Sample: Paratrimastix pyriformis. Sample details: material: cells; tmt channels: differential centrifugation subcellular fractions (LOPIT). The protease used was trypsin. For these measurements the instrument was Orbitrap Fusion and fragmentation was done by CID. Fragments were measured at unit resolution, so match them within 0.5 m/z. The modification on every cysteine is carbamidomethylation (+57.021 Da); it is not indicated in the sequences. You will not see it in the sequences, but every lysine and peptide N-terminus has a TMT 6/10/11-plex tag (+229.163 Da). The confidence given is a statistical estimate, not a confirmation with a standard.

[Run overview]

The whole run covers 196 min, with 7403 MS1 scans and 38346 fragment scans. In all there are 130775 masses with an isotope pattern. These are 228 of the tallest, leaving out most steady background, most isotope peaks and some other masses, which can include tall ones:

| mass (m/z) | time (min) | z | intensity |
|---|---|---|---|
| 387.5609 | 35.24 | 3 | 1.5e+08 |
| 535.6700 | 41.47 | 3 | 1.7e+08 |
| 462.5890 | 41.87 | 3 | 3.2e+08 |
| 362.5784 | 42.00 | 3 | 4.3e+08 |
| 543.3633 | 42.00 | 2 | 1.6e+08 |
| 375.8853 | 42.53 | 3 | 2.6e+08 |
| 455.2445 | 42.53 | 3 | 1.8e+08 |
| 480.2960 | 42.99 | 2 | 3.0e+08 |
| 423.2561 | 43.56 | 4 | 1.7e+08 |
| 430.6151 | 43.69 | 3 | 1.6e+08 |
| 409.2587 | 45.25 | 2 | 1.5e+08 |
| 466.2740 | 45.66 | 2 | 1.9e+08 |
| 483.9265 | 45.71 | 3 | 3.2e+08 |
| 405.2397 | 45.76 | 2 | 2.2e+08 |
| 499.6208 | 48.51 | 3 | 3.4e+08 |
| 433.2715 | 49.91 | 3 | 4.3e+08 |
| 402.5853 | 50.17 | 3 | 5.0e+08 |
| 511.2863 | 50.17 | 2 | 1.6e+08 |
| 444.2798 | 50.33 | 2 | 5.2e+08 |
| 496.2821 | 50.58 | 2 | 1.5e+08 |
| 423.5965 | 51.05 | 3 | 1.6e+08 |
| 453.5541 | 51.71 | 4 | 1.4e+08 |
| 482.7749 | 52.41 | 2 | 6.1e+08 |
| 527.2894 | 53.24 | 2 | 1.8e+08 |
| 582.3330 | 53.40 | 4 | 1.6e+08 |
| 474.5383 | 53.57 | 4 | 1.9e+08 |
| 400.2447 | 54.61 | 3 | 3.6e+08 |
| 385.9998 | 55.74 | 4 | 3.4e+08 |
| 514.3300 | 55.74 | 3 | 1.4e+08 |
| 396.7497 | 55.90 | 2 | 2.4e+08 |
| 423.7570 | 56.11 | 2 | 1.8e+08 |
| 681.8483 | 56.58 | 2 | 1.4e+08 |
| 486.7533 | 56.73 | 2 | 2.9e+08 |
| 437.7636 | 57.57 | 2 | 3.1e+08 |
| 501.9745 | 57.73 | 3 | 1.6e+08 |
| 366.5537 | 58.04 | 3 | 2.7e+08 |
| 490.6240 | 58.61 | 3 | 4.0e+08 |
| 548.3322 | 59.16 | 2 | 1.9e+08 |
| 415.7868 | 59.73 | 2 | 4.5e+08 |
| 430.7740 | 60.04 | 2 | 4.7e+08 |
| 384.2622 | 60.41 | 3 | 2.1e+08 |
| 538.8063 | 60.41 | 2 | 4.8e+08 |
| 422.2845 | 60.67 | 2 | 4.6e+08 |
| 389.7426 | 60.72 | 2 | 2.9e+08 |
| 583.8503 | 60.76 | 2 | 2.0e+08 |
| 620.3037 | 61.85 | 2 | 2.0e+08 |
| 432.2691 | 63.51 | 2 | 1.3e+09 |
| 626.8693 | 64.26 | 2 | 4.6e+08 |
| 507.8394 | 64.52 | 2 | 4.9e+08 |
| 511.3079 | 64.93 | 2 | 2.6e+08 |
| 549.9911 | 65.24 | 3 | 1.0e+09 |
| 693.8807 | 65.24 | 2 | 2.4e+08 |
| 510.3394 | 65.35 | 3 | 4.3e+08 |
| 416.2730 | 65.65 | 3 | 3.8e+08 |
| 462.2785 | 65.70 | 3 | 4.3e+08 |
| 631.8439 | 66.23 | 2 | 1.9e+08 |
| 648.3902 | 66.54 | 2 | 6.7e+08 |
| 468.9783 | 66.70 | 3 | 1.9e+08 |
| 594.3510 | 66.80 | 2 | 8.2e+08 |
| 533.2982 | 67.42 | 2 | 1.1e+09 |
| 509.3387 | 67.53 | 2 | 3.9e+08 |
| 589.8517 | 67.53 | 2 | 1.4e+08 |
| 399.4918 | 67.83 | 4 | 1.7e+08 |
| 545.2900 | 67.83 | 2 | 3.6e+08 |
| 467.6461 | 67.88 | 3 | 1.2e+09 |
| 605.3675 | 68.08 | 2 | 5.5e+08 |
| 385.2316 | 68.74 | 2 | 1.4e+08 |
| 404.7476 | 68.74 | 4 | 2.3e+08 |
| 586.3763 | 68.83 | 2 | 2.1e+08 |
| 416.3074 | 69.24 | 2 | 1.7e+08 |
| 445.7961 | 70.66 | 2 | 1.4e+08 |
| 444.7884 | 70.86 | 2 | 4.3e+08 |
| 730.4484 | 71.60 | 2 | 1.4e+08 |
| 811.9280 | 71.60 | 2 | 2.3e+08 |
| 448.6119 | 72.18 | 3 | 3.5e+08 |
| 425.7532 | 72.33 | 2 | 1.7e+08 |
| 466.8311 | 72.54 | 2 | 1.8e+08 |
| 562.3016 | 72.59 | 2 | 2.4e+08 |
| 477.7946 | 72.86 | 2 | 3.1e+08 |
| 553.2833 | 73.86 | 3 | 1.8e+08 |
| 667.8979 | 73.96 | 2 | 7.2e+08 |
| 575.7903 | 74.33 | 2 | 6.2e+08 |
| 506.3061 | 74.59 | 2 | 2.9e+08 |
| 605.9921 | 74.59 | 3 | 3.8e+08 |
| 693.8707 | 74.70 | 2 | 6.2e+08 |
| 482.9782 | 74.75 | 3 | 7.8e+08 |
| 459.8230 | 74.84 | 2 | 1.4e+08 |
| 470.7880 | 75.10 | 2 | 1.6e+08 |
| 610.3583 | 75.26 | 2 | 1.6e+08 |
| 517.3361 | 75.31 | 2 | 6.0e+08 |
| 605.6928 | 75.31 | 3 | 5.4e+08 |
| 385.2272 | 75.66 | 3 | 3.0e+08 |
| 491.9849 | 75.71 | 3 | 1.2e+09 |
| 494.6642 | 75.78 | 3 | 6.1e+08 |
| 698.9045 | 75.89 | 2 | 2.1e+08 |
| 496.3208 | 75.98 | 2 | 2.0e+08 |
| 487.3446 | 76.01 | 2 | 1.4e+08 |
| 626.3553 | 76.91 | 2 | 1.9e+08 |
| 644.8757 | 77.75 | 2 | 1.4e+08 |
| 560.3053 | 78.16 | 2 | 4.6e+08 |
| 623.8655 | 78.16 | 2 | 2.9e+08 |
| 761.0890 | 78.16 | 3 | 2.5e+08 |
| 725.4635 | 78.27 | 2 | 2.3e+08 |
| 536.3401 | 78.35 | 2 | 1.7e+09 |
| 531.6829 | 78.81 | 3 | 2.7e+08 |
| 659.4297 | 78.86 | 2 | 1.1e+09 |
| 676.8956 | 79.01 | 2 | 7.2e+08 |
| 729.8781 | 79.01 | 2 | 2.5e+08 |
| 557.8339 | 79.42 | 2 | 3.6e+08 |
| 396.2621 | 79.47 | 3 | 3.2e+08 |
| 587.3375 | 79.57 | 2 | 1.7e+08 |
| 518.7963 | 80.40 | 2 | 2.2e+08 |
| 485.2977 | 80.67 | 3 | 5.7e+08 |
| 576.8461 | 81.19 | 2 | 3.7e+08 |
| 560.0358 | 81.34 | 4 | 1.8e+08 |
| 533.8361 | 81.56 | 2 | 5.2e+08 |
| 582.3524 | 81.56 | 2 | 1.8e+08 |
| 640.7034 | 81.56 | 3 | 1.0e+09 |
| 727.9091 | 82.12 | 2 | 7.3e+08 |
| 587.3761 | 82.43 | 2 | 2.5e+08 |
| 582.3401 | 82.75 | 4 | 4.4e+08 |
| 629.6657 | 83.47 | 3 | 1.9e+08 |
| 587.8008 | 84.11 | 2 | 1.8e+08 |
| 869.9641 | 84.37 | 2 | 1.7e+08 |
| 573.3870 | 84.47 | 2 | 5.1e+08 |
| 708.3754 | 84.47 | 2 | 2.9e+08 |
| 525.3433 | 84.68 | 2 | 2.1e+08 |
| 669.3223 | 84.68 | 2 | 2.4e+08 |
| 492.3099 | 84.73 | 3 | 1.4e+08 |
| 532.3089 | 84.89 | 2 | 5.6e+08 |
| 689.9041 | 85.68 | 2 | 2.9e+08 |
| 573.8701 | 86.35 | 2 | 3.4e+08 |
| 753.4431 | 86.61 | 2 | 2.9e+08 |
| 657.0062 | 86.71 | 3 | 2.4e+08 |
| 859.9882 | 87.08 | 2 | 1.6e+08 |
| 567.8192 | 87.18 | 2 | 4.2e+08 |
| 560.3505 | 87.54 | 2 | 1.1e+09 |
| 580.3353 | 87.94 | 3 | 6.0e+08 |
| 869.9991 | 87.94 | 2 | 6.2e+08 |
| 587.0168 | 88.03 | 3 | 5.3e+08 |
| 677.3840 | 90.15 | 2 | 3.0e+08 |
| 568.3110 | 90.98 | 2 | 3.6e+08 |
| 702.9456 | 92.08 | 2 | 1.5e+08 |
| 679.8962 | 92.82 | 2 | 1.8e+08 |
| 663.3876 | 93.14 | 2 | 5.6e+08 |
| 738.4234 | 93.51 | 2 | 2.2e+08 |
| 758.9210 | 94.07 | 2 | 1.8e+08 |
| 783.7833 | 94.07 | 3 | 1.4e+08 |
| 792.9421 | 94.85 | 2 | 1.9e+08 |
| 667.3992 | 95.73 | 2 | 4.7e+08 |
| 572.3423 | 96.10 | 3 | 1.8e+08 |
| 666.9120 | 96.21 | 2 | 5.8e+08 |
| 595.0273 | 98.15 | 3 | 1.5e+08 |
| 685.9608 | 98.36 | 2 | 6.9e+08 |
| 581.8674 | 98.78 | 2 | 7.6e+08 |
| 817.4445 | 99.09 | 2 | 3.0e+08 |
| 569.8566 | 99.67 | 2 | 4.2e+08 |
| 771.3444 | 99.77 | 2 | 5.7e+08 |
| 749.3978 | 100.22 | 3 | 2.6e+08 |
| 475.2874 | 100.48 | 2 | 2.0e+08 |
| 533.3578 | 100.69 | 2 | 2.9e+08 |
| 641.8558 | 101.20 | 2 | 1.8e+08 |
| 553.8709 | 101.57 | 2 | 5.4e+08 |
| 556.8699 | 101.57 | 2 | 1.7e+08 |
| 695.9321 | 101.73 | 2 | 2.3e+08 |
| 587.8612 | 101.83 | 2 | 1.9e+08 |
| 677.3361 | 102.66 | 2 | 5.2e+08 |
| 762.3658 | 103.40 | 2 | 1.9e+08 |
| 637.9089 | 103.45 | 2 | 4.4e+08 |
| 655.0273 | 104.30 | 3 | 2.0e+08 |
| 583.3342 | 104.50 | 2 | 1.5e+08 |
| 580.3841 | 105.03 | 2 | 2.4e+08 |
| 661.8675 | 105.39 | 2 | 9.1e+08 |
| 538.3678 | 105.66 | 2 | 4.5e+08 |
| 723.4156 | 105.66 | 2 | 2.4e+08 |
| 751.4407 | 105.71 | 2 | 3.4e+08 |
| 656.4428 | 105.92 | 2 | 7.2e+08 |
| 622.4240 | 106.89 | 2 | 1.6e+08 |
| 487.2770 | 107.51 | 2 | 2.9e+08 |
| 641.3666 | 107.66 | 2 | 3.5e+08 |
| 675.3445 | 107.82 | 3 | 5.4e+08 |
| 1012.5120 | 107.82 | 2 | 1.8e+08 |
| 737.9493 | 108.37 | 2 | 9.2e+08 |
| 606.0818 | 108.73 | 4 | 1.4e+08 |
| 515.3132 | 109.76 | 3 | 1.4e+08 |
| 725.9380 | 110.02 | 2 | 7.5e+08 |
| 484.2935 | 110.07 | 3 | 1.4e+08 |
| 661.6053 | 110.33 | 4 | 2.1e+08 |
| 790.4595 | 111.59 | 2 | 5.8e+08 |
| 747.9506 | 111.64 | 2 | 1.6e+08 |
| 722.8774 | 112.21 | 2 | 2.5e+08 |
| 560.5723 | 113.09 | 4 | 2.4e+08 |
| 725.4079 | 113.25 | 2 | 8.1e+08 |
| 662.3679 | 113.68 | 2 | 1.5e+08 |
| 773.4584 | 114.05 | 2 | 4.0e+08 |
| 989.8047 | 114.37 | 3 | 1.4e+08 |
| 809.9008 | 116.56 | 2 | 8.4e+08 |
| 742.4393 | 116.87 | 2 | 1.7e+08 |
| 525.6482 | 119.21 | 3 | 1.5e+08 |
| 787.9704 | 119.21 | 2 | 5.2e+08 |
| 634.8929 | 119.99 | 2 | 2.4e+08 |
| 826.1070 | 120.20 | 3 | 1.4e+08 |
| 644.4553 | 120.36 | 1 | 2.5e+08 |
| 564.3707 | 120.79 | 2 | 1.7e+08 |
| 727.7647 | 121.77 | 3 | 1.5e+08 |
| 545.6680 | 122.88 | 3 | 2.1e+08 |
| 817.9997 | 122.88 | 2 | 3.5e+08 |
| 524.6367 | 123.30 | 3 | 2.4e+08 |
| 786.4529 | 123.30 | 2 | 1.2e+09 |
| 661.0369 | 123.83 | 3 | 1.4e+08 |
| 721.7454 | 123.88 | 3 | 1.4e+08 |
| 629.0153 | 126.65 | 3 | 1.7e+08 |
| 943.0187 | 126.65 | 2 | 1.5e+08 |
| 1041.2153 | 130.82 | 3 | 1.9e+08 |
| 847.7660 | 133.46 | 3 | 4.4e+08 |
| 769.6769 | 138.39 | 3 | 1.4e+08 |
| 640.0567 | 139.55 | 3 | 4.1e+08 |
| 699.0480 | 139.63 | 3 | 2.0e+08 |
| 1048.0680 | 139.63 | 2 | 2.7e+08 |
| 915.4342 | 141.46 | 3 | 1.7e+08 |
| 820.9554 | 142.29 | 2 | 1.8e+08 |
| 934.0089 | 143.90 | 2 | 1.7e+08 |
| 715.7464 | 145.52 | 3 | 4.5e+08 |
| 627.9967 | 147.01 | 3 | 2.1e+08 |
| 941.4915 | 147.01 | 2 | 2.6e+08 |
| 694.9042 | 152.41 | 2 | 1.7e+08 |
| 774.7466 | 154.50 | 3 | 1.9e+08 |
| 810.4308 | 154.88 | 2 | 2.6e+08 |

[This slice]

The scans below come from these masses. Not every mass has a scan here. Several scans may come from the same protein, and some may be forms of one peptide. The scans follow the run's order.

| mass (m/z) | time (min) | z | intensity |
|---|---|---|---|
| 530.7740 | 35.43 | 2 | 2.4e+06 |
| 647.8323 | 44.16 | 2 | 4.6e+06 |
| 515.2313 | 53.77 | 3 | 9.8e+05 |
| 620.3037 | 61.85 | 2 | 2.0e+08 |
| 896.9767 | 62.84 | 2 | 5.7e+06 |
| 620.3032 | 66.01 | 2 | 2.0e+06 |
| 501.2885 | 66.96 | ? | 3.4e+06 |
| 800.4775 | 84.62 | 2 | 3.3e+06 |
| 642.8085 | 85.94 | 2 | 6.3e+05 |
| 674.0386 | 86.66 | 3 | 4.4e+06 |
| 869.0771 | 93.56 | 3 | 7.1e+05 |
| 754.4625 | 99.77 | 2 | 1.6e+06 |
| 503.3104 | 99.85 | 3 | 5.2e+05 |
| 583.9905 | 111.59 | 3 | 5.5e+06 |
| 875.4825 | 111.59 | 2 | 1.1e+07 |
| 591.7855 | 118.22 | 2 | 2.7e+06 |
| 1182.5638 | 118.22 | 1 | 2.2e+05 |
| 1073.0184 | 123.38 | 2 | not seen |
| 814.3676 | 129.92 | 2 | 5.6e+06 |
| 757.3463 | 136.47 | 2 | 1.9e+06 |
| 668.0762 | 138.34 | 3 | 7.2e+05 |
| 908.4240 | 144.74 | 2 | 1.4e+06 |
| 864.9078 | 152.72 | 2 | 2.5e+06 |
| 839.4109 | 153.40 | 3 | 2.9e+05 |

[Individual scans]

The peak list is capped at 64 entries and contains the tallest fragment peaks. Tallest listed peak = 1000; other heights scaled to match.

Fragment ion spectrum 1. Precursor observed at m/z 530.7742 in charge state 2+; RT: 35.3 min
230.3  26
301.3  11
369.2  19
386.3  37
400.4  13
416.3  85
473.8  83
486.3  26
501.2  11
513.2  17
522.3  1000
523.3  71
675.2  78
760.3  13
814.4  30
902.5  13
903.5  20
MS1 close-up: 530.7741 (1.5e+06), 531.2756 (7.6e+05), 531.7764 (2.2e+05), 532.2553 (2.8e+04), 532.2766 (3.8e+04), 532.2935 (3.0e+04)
Fragment annotation:
416.3 b5^2+
675.2 b4
386.3 y3
814.4 b5-NH3
230.3 y2
301.3 b1
Best candidate: AVCDRPN [0.99]
Source protein: Fascin-like domain-containing protein (PAPYR_8497, A0ABQ8UF56)

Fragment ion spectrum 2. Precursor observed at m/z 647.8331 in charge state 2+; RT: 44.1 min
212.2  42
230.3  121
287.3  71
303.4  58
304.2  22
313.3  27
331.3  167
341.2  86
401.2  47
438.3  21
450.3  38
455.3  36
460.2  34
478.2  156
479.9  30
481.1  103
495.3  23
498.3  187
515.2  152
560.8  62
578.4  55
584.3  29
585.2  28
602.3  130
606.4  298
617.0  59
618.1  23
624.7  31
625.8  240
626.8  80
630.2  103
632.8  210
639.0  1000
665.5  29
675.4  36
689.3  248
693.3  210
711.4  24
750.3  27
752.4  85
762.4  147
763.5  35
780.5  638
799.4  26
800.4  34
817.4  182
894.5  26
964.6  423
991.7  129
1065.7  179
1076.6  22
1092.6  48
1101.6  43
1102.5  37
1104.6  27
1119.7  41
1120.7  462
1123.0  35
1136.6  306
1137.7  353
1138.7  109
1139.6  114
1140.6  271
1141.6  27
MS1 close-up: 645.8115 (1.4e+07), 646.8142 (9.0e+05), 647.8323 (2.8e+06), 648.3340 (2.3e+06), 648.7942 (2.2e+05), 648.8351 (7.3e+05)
Fragment annotation:
639.0 precursor-H2O^2+
780.5 b5
1120.7 b8
964.6 y8
606.4 b3
689.3 y6
693.3 b4
498.3 y4-NH3
817.4 y7
331.3 b1
478.2 b2
515.2 y4
762.4 b5-H2O
602.3 y5
991.7 b7
752.4 a5
303.4 a1
578.4 a3
1092.6 a8
401.2 y3-NH3
450.3 a2
675.4 b4-H2O
800.4 y7-NH3
460.2 b2-H2O
584.3 y5-H2O
665.5 a4
799.4 y7-H2O
Best candidate: TFQSSPNER [0.99]
Source protein: Fascin-like domain-containing protein (PAPYR_8497, A0ABQ8UF56)

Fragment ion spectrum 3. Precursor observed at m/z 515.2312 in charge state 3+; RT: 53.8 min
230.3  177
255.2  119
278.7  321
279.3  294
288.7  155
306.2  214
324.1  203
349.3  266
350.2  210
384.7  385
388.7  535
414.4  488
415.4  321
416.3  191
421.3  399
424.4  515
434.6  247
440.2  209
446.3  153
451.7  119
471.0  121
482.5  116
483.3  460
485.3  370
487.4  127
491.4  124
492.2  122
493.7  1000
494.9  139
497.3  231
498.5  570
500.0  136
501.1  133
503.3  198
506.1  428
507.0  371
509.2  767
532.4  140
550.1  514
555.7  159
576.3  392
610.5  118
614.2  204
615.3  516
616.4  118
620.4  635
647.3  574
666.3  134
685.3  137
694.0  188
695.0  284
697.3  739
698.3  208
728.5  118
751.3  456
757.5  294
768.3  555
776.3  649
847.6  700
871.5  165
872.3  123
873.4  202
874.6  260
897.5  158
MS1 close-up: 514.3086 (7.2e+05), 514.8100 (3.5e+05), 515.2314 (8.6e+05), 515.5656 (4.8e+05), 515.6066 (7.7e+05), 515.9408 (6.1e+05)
Fragment annotation: none made
Best candidate: none found

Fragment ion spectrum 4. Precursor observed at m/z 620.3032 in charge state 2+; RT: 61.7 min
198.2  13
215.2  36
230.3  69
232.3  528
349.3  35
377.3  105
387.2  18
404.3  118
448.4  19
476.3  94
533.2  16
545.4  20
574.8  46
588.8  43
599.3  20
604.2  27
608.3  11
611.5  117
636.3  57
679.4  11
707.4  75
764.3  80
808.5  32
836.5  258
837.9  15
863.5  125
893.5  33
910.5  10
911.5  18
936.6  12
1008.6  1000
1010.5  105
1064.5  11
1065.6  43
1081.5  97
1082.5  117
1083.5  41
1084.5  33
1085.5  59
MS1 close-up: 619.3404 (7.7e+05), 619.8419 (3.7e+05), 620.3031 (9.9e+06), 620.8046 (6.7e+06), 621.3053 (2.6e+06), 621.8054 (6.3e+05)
Fragment annotation:
1008.6 b7
232.3 y2
836.5 b5
863.5 y8
404.3 y4
611.5 precursor-H2O^2+
377.3 b1
476.3 b2
764.3 y7
707.4 b4
636.3 b3
1065.6 b8
215.2 y2-NH3
349.3 a1
893.5 b6
808.5 a5
604.2 y6
448.4 a2
Best candidate: FVCAEGDGR [0.99]
Source protein: Fascin-like domain-containing protein (PAPYR_8497, A0ABQ8UF56)

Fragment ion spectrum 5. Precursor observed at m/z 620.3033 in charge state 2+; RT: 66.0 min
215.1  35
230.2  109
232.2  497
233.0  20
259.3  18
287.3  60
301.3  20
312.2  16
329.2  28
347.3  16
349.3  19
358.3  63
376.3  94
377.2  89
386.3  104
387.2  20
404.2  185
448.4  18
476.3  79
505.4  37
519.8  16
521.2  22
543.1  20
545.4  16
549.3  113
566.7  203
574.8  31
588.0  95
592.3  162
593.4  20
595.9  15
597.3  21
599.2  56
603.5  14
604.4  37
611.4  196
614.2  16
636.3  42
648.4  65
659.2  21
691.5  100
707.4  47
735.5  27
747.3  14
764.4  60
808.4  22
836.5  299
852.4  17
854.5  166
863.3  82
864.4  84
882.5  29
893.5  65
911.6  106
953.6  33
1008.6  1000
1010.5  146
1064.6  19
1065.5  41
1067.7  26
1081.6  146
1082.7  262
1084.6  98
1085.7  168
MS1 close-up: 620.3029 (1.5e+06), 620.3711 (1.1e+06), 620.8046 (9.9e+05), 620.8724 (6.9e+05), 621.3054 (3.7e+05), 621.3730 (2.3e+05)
Same precursor as scan 4, but 4 min later. Shared peaks include that scan's b6, b7, b8, y2, y4, y6, y7 and y8.
Fragment annotation:
1008.6 b7
232.2 y2
836.5 b5
611.4 precursor-H2O^2+
404.2 y4
386.3 y4-H2O
377.2 b1
863.3 y8
476.3 b2
893.5 b6
764.4 y7
707.4 b4
636.3 b3
1065.5 b8
604.4 y6
215.1 y2-NH3
329.2 y3-H2O
808.4 a5
349.3 a1
448.4 a2
Best candidate: FVCAEGDGR [0.99]
Source protein: Fascin-like domain-containing protein (PAPYR_8497, A0ABQ8UF56)

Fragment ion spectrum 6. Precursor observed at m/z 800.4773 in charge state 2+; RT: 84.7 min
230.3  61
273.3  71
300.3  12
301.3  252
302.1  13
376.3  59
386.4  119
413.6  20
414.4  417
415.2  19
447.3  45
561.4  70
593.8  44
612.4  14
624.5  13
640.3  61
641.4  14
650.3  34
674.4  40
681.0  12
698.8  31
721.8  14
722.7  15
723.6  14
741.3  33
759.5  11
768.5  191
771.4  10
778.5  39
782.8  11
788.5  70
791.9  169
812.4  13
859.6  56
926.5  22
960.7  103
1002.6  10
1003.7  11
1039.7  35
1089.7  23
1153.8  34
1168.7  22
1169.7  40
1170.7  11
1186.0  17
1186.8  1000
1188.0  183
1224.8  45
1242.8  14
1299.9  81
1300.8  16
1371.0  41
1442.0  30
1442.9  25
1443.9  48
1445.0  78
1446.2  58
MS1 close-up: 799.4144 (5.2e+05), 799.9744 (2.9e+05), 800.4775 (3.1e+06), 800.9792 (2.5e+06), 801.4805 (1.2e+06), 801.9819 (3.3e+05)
Fragment annotation: none made
Best candidate: not identified

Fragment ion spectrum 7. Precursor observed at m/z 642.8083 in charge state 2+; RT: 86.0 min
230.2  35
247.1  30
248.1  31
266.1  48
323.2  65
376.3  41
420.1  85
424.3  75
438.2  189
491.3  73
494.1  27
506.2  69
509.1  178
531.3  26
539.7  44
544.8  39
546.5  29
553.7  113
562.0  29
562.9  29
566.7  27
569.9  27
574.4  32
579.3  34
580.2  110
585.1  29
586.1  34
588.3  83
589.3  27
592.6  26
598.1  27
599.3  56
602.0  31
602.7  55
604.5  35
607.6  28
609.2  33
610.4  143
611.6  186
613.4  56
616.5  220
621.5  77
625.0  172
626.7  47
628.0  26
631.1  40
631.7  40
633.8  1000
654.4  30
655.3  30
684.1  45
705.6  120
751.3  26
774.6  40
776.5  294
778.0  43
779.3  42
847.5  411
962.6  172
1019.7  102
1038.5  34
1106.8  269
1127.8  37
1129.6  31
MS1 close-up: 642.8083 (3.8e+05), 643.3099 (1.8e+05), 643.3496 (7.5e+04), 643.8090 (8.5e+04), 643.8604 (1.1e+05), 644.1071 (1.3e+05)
Fragment annotation:
633.8 precursor-H2O^2+
847.5 b6
776.5 b5
1106.8 b9
616.5 b3-H2O
438.2 y4
509.1 y5
962.6 b7
705.6 b4
580.2 y6
1019.7 b8
420.1 y4-H2O
491.3 y5-H2O
323.2 y3
266.1 y2
779.3 y8
248.1 y2-H2O
Best candidate: YLQAAADGSC [0.99]
Source protein: Fascin-like domain-containing protein (PAPYR_8497, A0ABQ8UF56)

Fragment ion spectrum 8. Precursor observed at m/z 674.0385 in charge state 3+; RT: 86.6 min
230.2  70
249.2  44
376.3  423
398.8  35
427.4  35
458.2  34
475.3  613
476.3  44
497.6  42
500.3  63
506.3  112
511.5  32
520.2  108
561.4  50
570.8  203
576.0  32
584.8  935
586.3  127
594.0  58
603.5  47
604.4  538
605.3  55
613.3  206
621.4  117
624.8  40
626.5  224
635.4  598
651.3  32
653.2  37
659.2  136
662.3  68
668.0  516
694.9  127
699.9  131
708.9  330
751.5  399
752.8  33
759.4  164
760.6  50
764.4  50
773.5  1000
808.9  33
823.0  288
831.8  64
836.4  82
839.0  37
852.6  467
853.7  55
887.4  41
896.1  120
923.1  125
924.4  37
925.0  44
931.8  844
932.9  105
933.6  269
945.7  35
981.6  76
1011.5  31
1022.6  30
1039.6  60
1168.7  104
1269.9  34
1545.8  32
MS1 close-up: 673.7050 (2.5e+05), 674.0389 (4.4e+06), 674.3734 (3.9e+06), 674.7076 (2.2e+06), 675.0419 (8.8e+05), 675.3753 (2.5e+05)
Fragment annotation:
773.5 b12^2+
584.8 b9^2+ or y7^2+
475.3 y2
635.4 b10^2+
604.4 y3
852.6 y5
376.3 y1
751.5 y4
708.9 b11^2+
823.0 b13^2+
626.5 b10-H2O^2+
613.3 y8^2+
699.9 b11-H2O^2+
586.3 y3-H2O
520.2 b8^2+
1168.7 b9
836.4 b7-NH3
981.6 y6
500.3 b2
1039.6 b8
853.7 y5 iso1
605.3 y3 iso1
764.4 b12-H2O^2+
476.3 y2 iso1
839.0 y13^2+
427.4 b7^2+
398.8 b6^2+
458.2 y2-NH3
651.3 b4-NH3
1545.8 b12
1022.6 b8-NH3
Best candidate: NRPAAGGWETFEVK [0.99]
Source protein: Fascin-like domain-containing protein (PAPYR_8497, A0ABQ8UF56)

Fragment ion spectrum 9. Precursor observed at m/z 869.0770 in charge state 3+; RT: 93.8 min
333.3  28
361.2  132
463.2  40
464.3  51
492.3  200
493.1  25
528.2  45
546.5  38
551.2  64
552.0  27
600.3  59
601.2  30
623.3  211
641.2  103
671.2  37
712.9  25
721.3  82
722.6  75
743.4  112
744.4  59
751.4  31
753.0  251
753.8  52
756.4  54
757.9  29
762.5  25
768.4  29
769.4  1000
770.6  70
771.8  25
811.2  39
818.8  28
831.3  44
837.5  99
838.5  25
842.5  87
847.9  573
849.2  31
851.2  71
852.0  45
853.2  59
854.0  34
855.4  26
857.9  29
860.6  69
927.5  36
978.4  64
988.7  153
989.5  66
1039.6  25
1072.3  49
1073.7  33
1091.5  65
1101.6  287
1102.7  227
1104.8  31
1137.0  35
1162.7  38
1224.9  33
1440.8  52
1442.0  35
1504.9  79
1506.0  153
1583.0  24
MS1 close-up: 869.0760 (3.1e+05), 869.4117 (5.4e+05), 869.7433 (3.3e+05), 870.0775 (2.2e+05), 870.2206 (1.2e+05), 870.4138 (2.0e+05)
Fragment annotation:
1101.6 b9
753.0 y12^2+
1102.7 b9 iso1
988.7 b8
743.4 b6
1504.9 y12
722.6 b12^2+
989.5 b8 iso1
1091.5 y8
978.4 y7
600.3 y4
744.4 b6 iso1
1072.3 b18^2+
831.3 y6
463.2 y3
546.5 y8^2+
1162.7 y9
601.2 y4 iso1
757.9 b13^2+
1039.6 y18^2+
Best candidate: VAQTGGMNIPNMALM(+15.99)CAHQCR [0.99]
Source protein: Fascin-like domain-containing protein (PAPYR_8497, A0ABQ8UF56)

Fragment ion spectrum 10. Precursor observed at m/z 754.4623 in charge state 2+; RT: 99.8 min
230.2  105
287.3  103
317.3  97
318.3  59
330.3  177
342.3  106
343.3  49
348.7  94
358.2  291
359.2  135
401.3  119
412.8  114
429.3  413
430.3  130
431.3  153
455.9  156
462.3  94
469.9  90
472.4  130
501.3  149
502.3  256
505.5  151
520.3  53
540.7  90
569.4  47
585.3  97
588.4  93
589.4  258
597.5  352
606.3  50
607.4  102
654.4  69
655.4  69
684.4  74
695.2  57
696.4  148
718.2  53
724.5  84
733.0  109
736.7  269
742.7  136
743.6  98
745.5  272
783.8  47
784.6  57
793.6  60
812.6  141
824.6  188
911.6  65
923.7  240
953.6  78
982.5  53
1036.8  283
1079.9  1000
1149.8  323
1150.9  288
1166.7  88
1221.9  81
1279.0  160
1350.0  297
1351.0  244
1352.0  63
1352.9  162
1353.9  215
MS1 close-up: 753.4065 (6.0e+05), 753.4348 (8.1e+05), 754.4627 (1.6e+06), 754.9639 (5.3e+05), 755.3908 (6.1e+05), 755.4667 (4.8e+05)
Fragment annotation:
1079.9 y10
429.3 b3
597.5 b5
1149.8 b10
358.2 b2
1036.8 b9
745.5 precursor-H2O^2+
923.7 b8
824.6 b7
330.3 a2
696.4 b6
812.6 y7
472.4 y4
430.3 b3 iso1
401.3 a3
342.3 y3-NH3
287.3 b1
585.3 y5
540.7 y10^2+
1221.9 y12
684.4 y6
911.6 y8
569.4 a5
Best candidate: GAAPAVQVILPSR [0.99]
Source protein: G-protein coupled receptors family 2 profile 2 domain-containing protein (PAPYR_5800, A0ABQ8UNV7)

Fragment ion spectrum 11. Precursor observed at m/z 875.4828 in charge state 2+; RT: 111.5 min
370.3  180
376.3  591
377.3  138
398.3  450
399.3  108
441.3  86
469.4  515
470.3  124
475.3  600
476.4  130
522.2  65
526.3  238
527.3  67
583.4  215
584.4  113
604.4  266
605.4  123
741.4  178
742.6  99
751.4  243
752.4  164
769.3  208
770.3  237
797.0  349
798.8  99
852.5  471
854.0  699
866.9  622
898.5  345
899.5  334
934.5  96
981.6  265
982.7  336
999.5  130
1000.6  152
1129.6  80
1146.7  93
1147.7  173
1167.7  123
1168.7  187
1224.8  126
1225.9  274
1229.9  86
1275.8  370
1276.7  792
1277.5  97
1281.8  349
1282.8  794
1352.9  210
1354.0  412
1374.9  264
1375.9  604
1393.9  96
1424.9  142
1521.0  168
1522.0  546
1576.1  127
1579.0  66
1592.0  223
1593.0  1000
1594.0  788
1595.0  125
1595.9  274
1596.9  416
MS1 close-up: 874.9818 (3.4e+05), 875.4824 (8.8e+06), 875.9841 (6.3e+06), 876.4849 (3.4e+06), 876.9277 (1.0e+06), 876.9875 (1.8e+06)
Against scan 8, the neutral mass is about 270.14 Da lighter. The peaks in common include scan 8's y1, y2, y3, y4, y5 and y6. Shifted by that mass: that scan's b9 to 898.5 (b7 here).
Fragment annotation:
866.9 precursor-H2O^2+
475.3 y2
376.3 y1
469.4 b3
852.5 y5
398.3 b2
1281.8 y9
898.5 b7
604.4 y3
981.6 y6
751.4 y4
526.3 b4
583.4 b5
370.3 a2
741.4 a6
377.3 y1 iso1
476.4 y2 iso1
999.5 b8
470.3 b3 iso1
1167.7 y7
605.4 y3 iso1
399.3 b2 iso1
441.3 a3
1129.6 b9-NH3
527.3 b4 iso1
Best candidate: PAAGGWETFEVK [0.99]
Source protein: Fascin-like domain-containing protein (PAPYR_8497, A0ABQ8UF56)

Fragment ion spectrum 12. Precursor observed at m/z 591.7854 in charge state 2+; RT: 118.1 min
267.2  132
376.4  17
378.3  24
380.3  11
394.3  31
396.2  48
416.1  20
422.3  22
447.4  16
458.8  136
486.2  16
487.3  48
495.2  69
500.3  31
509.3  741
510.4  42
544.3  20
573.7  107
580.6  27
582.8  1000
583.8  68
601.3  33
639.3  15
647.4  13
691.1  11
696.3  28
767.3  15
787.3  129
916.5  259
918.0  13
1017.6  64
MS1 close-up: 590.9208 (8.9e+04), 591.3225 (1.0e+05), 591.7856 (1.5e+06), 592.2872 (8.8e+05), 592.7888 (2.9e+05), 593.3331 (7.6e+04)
Fragment annotation:
582.8 precursor-H2O^2+
916.5 b7
267.2 y2
787.3 b6
1017.6 b8
396.2 y3
487.3 b3
601.3 b5
696.3 y6
378.3 y3-H2O
544.3 b4
Best candidate: DAAGGWETF [0.99]
Source protein: Fascin-like domain-containing protein (PAPYR_8497, A0ABQ8UF56)

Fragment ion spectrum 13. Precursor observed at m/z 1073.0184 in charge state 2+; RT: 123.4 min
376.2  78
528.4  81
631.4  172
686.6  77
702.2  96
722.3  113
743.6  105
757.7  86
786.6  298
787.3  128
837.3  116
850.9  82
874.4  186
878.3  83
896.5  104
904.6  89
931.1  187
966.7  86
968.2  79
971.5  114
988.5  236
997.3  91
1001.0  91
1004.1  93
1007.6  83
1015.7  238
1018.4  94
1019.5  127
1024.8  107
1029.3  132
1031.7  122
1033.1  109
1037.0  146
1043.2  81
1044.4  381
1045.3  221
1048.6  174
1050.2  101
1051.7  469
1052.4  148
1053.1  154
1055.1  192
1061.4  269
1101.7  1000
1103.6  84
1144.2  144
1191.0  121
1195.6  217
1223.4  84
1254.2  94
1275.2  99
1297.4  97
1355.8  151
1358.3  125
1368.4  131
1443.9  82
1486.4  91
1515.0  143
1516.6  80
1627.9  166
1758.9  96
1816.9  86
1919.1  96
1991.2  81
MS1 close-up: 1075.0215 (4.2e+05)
Relative to scan 9, the neutral mass is about 460.19 Da lighter. Shared peaks include scan 9's b6, b8 and b9. Moved by the same mass: scan 9's y8 to 631.4 (y5 here), y12 to 1044.4 (y9 here).
Fragment annotation:
1101.7 b9
1044.4 y9
988.5 b8
1045.3 y9 iso1
874.4 b7
631.4 y5
1627.9 b14
1515.0 b13
971.5 b8-NH3
743.6 b6
702.2 y6 or y12^2+
1758.9 b15
1919.1 b16
1816.9 y17
1443.9 b12
528.4 b3
1516.6 y14
686.6 b5
Best candidate: VAQTGGMNIPNMALMCAH [0.99]
Source protein: Fascin-like domain-containing protein (PAPYR_8497, A0ABQ8UF56)

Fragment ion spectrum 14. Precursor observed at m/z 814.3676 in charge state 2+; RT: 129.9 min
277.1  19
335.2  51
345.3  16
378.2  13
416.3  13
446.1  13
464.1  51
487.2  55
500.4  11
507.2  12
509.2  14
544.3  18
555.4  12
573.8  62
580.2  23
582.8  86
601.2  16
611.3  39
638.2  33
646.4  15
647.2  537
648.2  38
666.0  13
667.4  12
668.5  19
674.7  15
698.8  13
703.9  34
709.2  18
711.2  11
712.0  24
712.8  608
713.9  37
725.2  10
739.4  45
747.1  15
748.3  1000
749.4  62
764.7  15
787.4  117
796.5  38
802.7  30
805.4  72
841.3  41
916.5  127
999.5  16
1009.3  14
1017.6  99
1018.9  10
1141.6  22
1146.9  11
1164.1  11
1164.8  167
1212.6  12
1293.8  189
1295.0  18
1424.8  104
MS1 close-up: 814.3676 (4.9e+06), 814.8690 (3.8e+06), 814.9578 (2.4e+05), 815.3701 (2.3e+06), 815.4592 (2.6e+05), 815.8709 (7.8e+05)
Relative to scan 12, the neutral mass is about 445.16 Da heavier. The peaks in common include that scan's b3, b6, b7 and b8. Shifted by that mass: that scan's y2 to 712.8 (y6 here), y3 to 841.3 (y7 here), y6 to 1141.6 (y10 here).
Fragment annotation:
712.8 y6
1293.8 b10
1164.8 b9
916.5 b7
787.4 b6
1424.8 b11
1017.6 b8
805.4 precursor-H2O^2+
487.2 b3
464.1 y4
335.2 y3
841.3 y7
611.3 y5
713.9 y6 iso1
1141.6 y10
1295.0 b10 iso1
Best candidate: DAAGGWETFEMAN [0.99]
Source protein: Fascin-like domain-containing protein (PAPYR_8497, A0ABQ8UF56)

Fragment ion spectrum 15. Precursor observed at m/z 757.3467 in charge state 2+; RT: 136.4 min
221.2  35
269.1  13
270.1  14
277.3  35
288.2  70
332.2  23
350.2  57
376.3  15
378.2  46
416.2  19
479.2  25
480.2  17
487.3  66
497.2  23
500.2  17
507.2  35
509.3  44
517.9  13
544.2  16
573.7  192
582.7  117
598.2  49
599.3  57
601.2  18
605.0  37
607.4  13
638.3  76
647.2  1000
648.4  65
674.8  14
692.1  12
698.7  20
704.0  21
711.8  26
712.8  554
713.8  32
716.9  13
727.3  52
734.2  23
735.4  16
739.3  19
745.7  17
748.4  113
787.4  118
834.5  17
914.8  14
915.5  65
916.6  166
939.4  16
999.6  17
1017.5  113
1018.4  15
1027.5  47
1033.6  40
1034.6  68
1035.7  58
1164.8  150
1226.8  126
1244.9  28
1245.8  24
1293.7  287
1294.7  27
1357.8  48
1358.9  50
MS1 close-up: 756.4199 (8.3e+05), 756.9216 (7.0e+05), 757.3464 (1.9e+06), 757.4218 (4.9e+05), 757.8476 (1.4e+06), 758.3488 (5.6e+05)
Relative to scan 14, this peptide measures about 114.04 Da lighter. The peaks in common include scan 14's b3, b6, b7, b8, b9 and b10. Shifted by that mass: scan 14's y3 to 221.2 (y2 here), y4 to 350.2 (y3 here), y5 to 497.2 (y4 here), y7 to 727.3 (y6 here), y10 to 1027.5 (y9 here).
Fragment annotation:
1293.7 b10
916.6 b7
1164.8 b9
787.4 b6
748.4 precursor-H2O^2+
1017.5 b8
487.3 b3
350.2 y3
727.3 y6
598.2 y5
1027.5 y9
221.2 y2
1294.7 b10 iso1
479.2 y4-H2O
497.2 y4
332.2 y3-H2O
1018.4 b8 iso1
Best candidate: DAAGGWETFEMA [0.99]
Source protein: Fascin-like domain-containing protein (PAPYR_8497, A0ABQ8UF56)

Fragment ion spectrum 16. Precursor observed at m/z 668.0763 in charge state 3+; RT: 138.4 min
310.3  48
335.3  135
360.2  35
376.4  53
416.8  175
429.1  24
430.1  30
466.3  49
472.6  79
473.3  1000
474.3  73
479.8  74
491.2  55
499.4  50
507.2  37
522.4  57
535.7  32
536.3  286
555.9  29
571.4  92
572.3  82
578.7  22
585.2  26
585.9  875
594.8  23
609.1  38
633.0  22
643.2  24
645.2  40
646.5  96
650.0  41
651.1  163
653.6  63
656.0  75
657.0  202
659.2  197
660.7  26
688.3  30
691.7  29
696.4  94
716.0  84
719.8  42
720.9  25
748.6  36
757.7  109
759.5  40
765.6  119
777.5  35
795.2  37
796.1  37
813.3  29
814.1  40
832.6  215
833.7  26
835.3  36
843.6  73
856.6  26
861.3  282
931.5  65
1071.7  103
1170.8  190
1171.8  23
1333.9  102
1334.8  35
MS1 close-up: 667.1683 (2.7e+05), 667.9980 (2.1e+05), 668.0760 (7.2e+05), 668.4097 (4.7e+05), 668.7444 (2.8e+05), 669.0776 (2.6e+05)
Fragment annotation:
473.3 y2
585.9 b9^2+
536.3 b8^2+
861.3 b6
832.6 y5
1170.8 b9
416.8 y5^2+
335.3 y4^2+
765.6 b12^2+
1071.7 b8
1333.9 b10
646.5 b4
571.4 y8^2+
716.0 b11^2+
479.8 b7^2+
474.3 y2 iso1
843.6 b6-H2O
931.5 y6
376.4 y1
499.4 b3
814.1 b13^2+
1334.8 b10 iso1
833.7 y5 iso1
1171.8 b9 iso1
Best candidate: VGIFSQPIVYPVPK [0.99]
Source protein: Fascin-like domain-containing protein (PAPYR_8497, A0ABQ8UF56)

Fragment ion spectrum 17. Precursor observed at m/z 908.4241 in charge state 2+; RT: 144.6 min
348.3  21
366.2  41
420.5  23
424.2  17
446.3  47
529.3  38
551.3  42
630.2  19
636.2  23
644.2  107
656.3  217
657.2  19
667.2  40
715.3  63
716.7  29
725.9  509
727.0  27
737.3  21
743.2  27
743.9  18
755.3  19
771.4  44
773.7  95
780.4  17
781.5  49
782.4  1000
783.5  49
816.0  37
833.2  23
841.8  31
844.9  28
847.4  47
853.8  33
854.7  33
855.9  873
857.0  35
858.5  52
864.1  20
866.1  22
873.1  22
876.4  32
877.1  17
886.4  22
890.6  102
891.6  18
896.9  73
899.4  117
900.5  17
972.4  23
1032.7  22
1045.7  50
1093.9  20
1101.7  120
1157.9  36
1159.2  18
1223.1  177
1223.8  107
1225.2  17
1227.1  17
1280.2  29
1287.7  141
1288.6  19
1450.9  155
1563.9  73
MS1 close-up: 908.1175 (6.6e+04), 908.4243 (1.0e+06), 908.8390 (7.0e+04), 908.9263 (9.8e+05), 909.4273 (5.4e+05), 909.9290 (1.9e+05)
Fragment annotation:
1450.9 b10
1287.7 b9
1101.7 b8
899.4 precursor-H2O^2+
1563.9 b11
715.3 y5
858.5 b6
1045.7 y8
446.3 b2
771.4 b5
366.2 y3
529.3 y4
972.4 b7
348.3 y3-H2O
1288.6 b9 iso1
Best candidate: TDPNNSNEWYLFS [0.90]
Source protein: Fascin-like domain-containing protein (PAPYR_8497, A0ABQ8UF56)

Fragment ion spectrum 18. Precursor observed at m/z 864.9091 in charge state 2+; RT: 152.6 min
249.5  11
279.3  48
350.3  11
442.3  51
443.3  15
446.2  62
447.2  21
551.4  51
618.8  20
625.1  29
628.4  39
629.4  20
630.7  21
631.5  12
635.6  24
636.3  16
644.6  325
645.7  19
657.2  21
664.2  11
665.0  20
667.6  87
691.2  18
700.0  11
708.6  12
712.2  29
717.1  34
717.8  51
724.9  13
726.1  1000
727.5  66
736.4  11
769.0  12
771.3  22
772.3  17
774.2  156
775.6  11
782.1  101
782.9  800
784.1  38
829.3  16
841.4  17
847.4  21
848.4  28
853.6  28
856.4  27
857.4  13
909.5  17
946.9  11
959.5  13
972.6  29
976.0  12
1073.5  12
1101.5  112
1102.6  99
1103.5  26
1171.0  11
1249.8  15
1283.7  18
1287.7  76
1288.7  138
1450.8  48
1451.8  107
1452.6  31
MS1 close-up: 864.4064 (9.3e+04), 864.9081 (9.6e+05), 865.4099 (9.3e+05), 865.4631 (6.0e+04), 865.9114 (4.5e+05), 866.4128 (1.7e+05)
Relative to scan 17, this peptide measures about 87.03 Da lighter. The peaks in common include scan 17's b2, b7, b8, b9 and b10. Moved by the same mass: scan 17's y3 to 279.3 (y2 here), y4 to 442.3 (y3 here), y5 to 628.4 (y4 here).
Fragment annotation:
1101.5 b8
1287.7 b9
446.2 b2
442.3 y3
279.3 y2
1450.8 b10
628.4 y4
972.6 b7
853.6 y6-H2O
447.2 b2 iso1
443.3 y3 iso1
Best candidate: TDPNNSNEWYLF [0.90]
Source protein: Fascin-like domain-containing protein (PAPYR_8497, A0ABQ8UF56)

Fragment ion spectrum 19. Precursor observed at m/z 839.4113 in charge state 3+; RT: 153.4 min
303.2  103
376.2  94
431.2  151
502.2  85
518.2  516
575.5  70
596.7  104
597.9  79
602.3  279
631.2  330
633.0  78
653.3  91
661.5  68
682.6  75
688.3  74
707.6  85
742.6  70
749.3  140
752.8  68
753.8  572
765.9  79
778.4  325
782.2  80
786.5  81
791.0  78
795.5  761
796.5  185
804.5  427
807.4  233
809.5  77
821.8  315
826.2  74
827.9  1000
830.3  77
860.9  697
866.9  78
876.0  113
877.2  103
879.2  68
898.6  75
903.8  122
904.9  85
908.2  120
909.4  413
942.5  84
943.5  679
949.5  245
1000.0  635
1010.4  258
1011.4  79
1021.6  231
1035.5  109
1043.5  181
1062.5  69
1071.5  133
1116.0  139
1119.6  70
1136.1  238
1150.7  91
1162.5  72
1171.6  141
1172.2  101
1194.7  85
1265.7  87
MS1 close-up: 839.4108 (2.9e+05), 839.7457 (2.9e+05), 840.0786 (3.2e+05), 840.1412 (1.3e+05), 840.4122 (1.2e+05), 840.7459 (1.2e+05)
Fragment annotation:
795.5 b13-H2O^2+
860.9 b14-H2O^2+
943.5 b15^2+
1000.0 b16^2+
753.8 b12^2+
518.2 y5
804.5 b13^2+
909.4 y8
631.2 y6
778.4 y7
1010.4 y9
1136.1 b19^2+
807.4 b6
1021.6 b8
1043.5 b17^2+
431.2 y4
1171.6 b20^2+
1116.0 y20^2+
908.2 b7
303.2 y3
1011.4 y9 iso1
688.3 b11-H2O^2+
1162.5 b20-H2O^2+
Best candidate: GMM(+15.99)GGQTLEDQLTMFLSQGAR [0.55]; or GM(+15.99)MGGQTLEDQLTMFLSQGAR [0.45]
Source protein: Fascin-like domain-containing protein (PAPYR_8497, A0ABQ8UF56)

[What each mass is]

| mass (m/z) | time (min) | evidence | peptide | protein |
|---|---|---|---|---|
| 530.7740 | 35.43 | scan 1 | AVCDRPN | Fascin-like domain-containing protein (A0ABQ8UF56) |
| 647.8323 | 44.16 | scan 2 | TFQSSPNER | Fascin-like domain-containing protein (A0ABQ8UF56) |
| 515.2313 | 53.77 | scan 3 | unassigned | - |
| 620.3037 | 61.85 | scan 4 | FVCAEGDGR | Fascin-like domain-containing protein (A0ABQ8UF56) |
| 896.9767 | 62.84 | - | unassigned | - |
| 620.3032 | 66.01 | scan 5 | FVCAEGDGR | Fascin-like domain-containing protein (A0ABQ8UF56) |
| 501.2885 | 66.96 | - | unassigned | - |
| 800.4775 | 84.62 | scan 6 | unassigned | - |
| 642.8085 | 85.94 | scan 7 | YLQAAADGSC | Fascin-like domain-containing protein (A0ABQ8UF56) |
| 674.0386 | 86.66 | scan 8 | NRPAAGGWETFEVK | Fascin-like domain-containing protein (A0ABQ8UF56) |
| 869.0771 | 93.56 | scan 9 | VAQTGGMNIPNMALM(+15.99)CAHQCR | Fascin-like domain-containing protein (A0ABQ8UF56) |
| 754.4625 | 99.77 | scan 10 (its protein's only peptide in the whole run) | GAAPAVQVILPSR | G-protein coupled receptors family 2 profile 2 domain-containing protein (A0ABQ8UNV7) (rests on one peptide) |
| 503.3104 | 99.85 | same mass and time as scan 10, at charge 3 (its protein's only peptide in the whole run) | GAAPAVQVILPSR | G-protein coupled receptors family 2 profile 2 domain-containing protein (A0ABQ8UNV7) (rests on one peptide) |
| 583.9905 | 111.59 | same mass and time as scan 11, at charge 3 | PAAGGWETFEVK | Fascin-like domain-containing protein (A0ABQ8UF56) |
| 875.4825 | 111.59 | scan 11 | PAAGGWETFEVK | Fascin-like domain-containing protein (A0ABQ8UF56) |
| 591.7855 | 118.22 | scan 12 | DAAGGWETF | Fascin-like domain-containing protein (A0ABQ8UF56) |
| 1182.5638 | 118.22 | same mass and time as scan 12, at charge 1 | DAAGGWETF | Fascin-like domain-containing protein (A0ABQ8UF56) |
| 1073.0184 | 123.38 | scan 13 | VAQTGGMNIPNMALMCAH | Fascin-like domain-containing protein (A0ABQ8UF56) |
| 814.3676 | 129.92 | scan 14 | DAAGGWETFEMAN | Fascin-like domain-containing protein (A0ABQ8UF56) |
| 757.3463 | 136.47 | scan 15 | DAAGGWETFEMA | Fascin-like domain-containing protein (A0ABQ8UF56) |
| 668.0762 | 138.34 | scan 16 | VGIFSQPIVYPVPK | Fascin-like domain-containing protein (A0ABQ8UF56) |
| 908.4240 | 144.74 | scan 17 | TDPNNSNEWYLFS | Fascin-like domain-containing protein (A0ABQ8UF56) |
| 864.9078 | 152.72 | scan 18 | TDPNNSNEWYLF | Fascin-like domain-containing protein (A0ABQ8UF56) |
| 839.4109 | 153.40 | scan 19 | GMM(+15.99)GGQTLEDQLTMFLSQGAR (site uncertain) | Fascin-like domain-containing protein (A0ABQ8UF56) |

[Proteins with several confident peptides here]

- Scans 1, 2, 4, 5, 7, 8, 9, 11, 12, 13, 14, 15, 16, 17, 18 and 19: 15 peptides of Fascin-like domain-containing protein (PAPYR_8497, A0ABQ8UF56). These scans cover residues 5-25, 57-77, 240-255, 282-300, 336-348, 358-371, 408-420 and 479-492 of its 493 residues.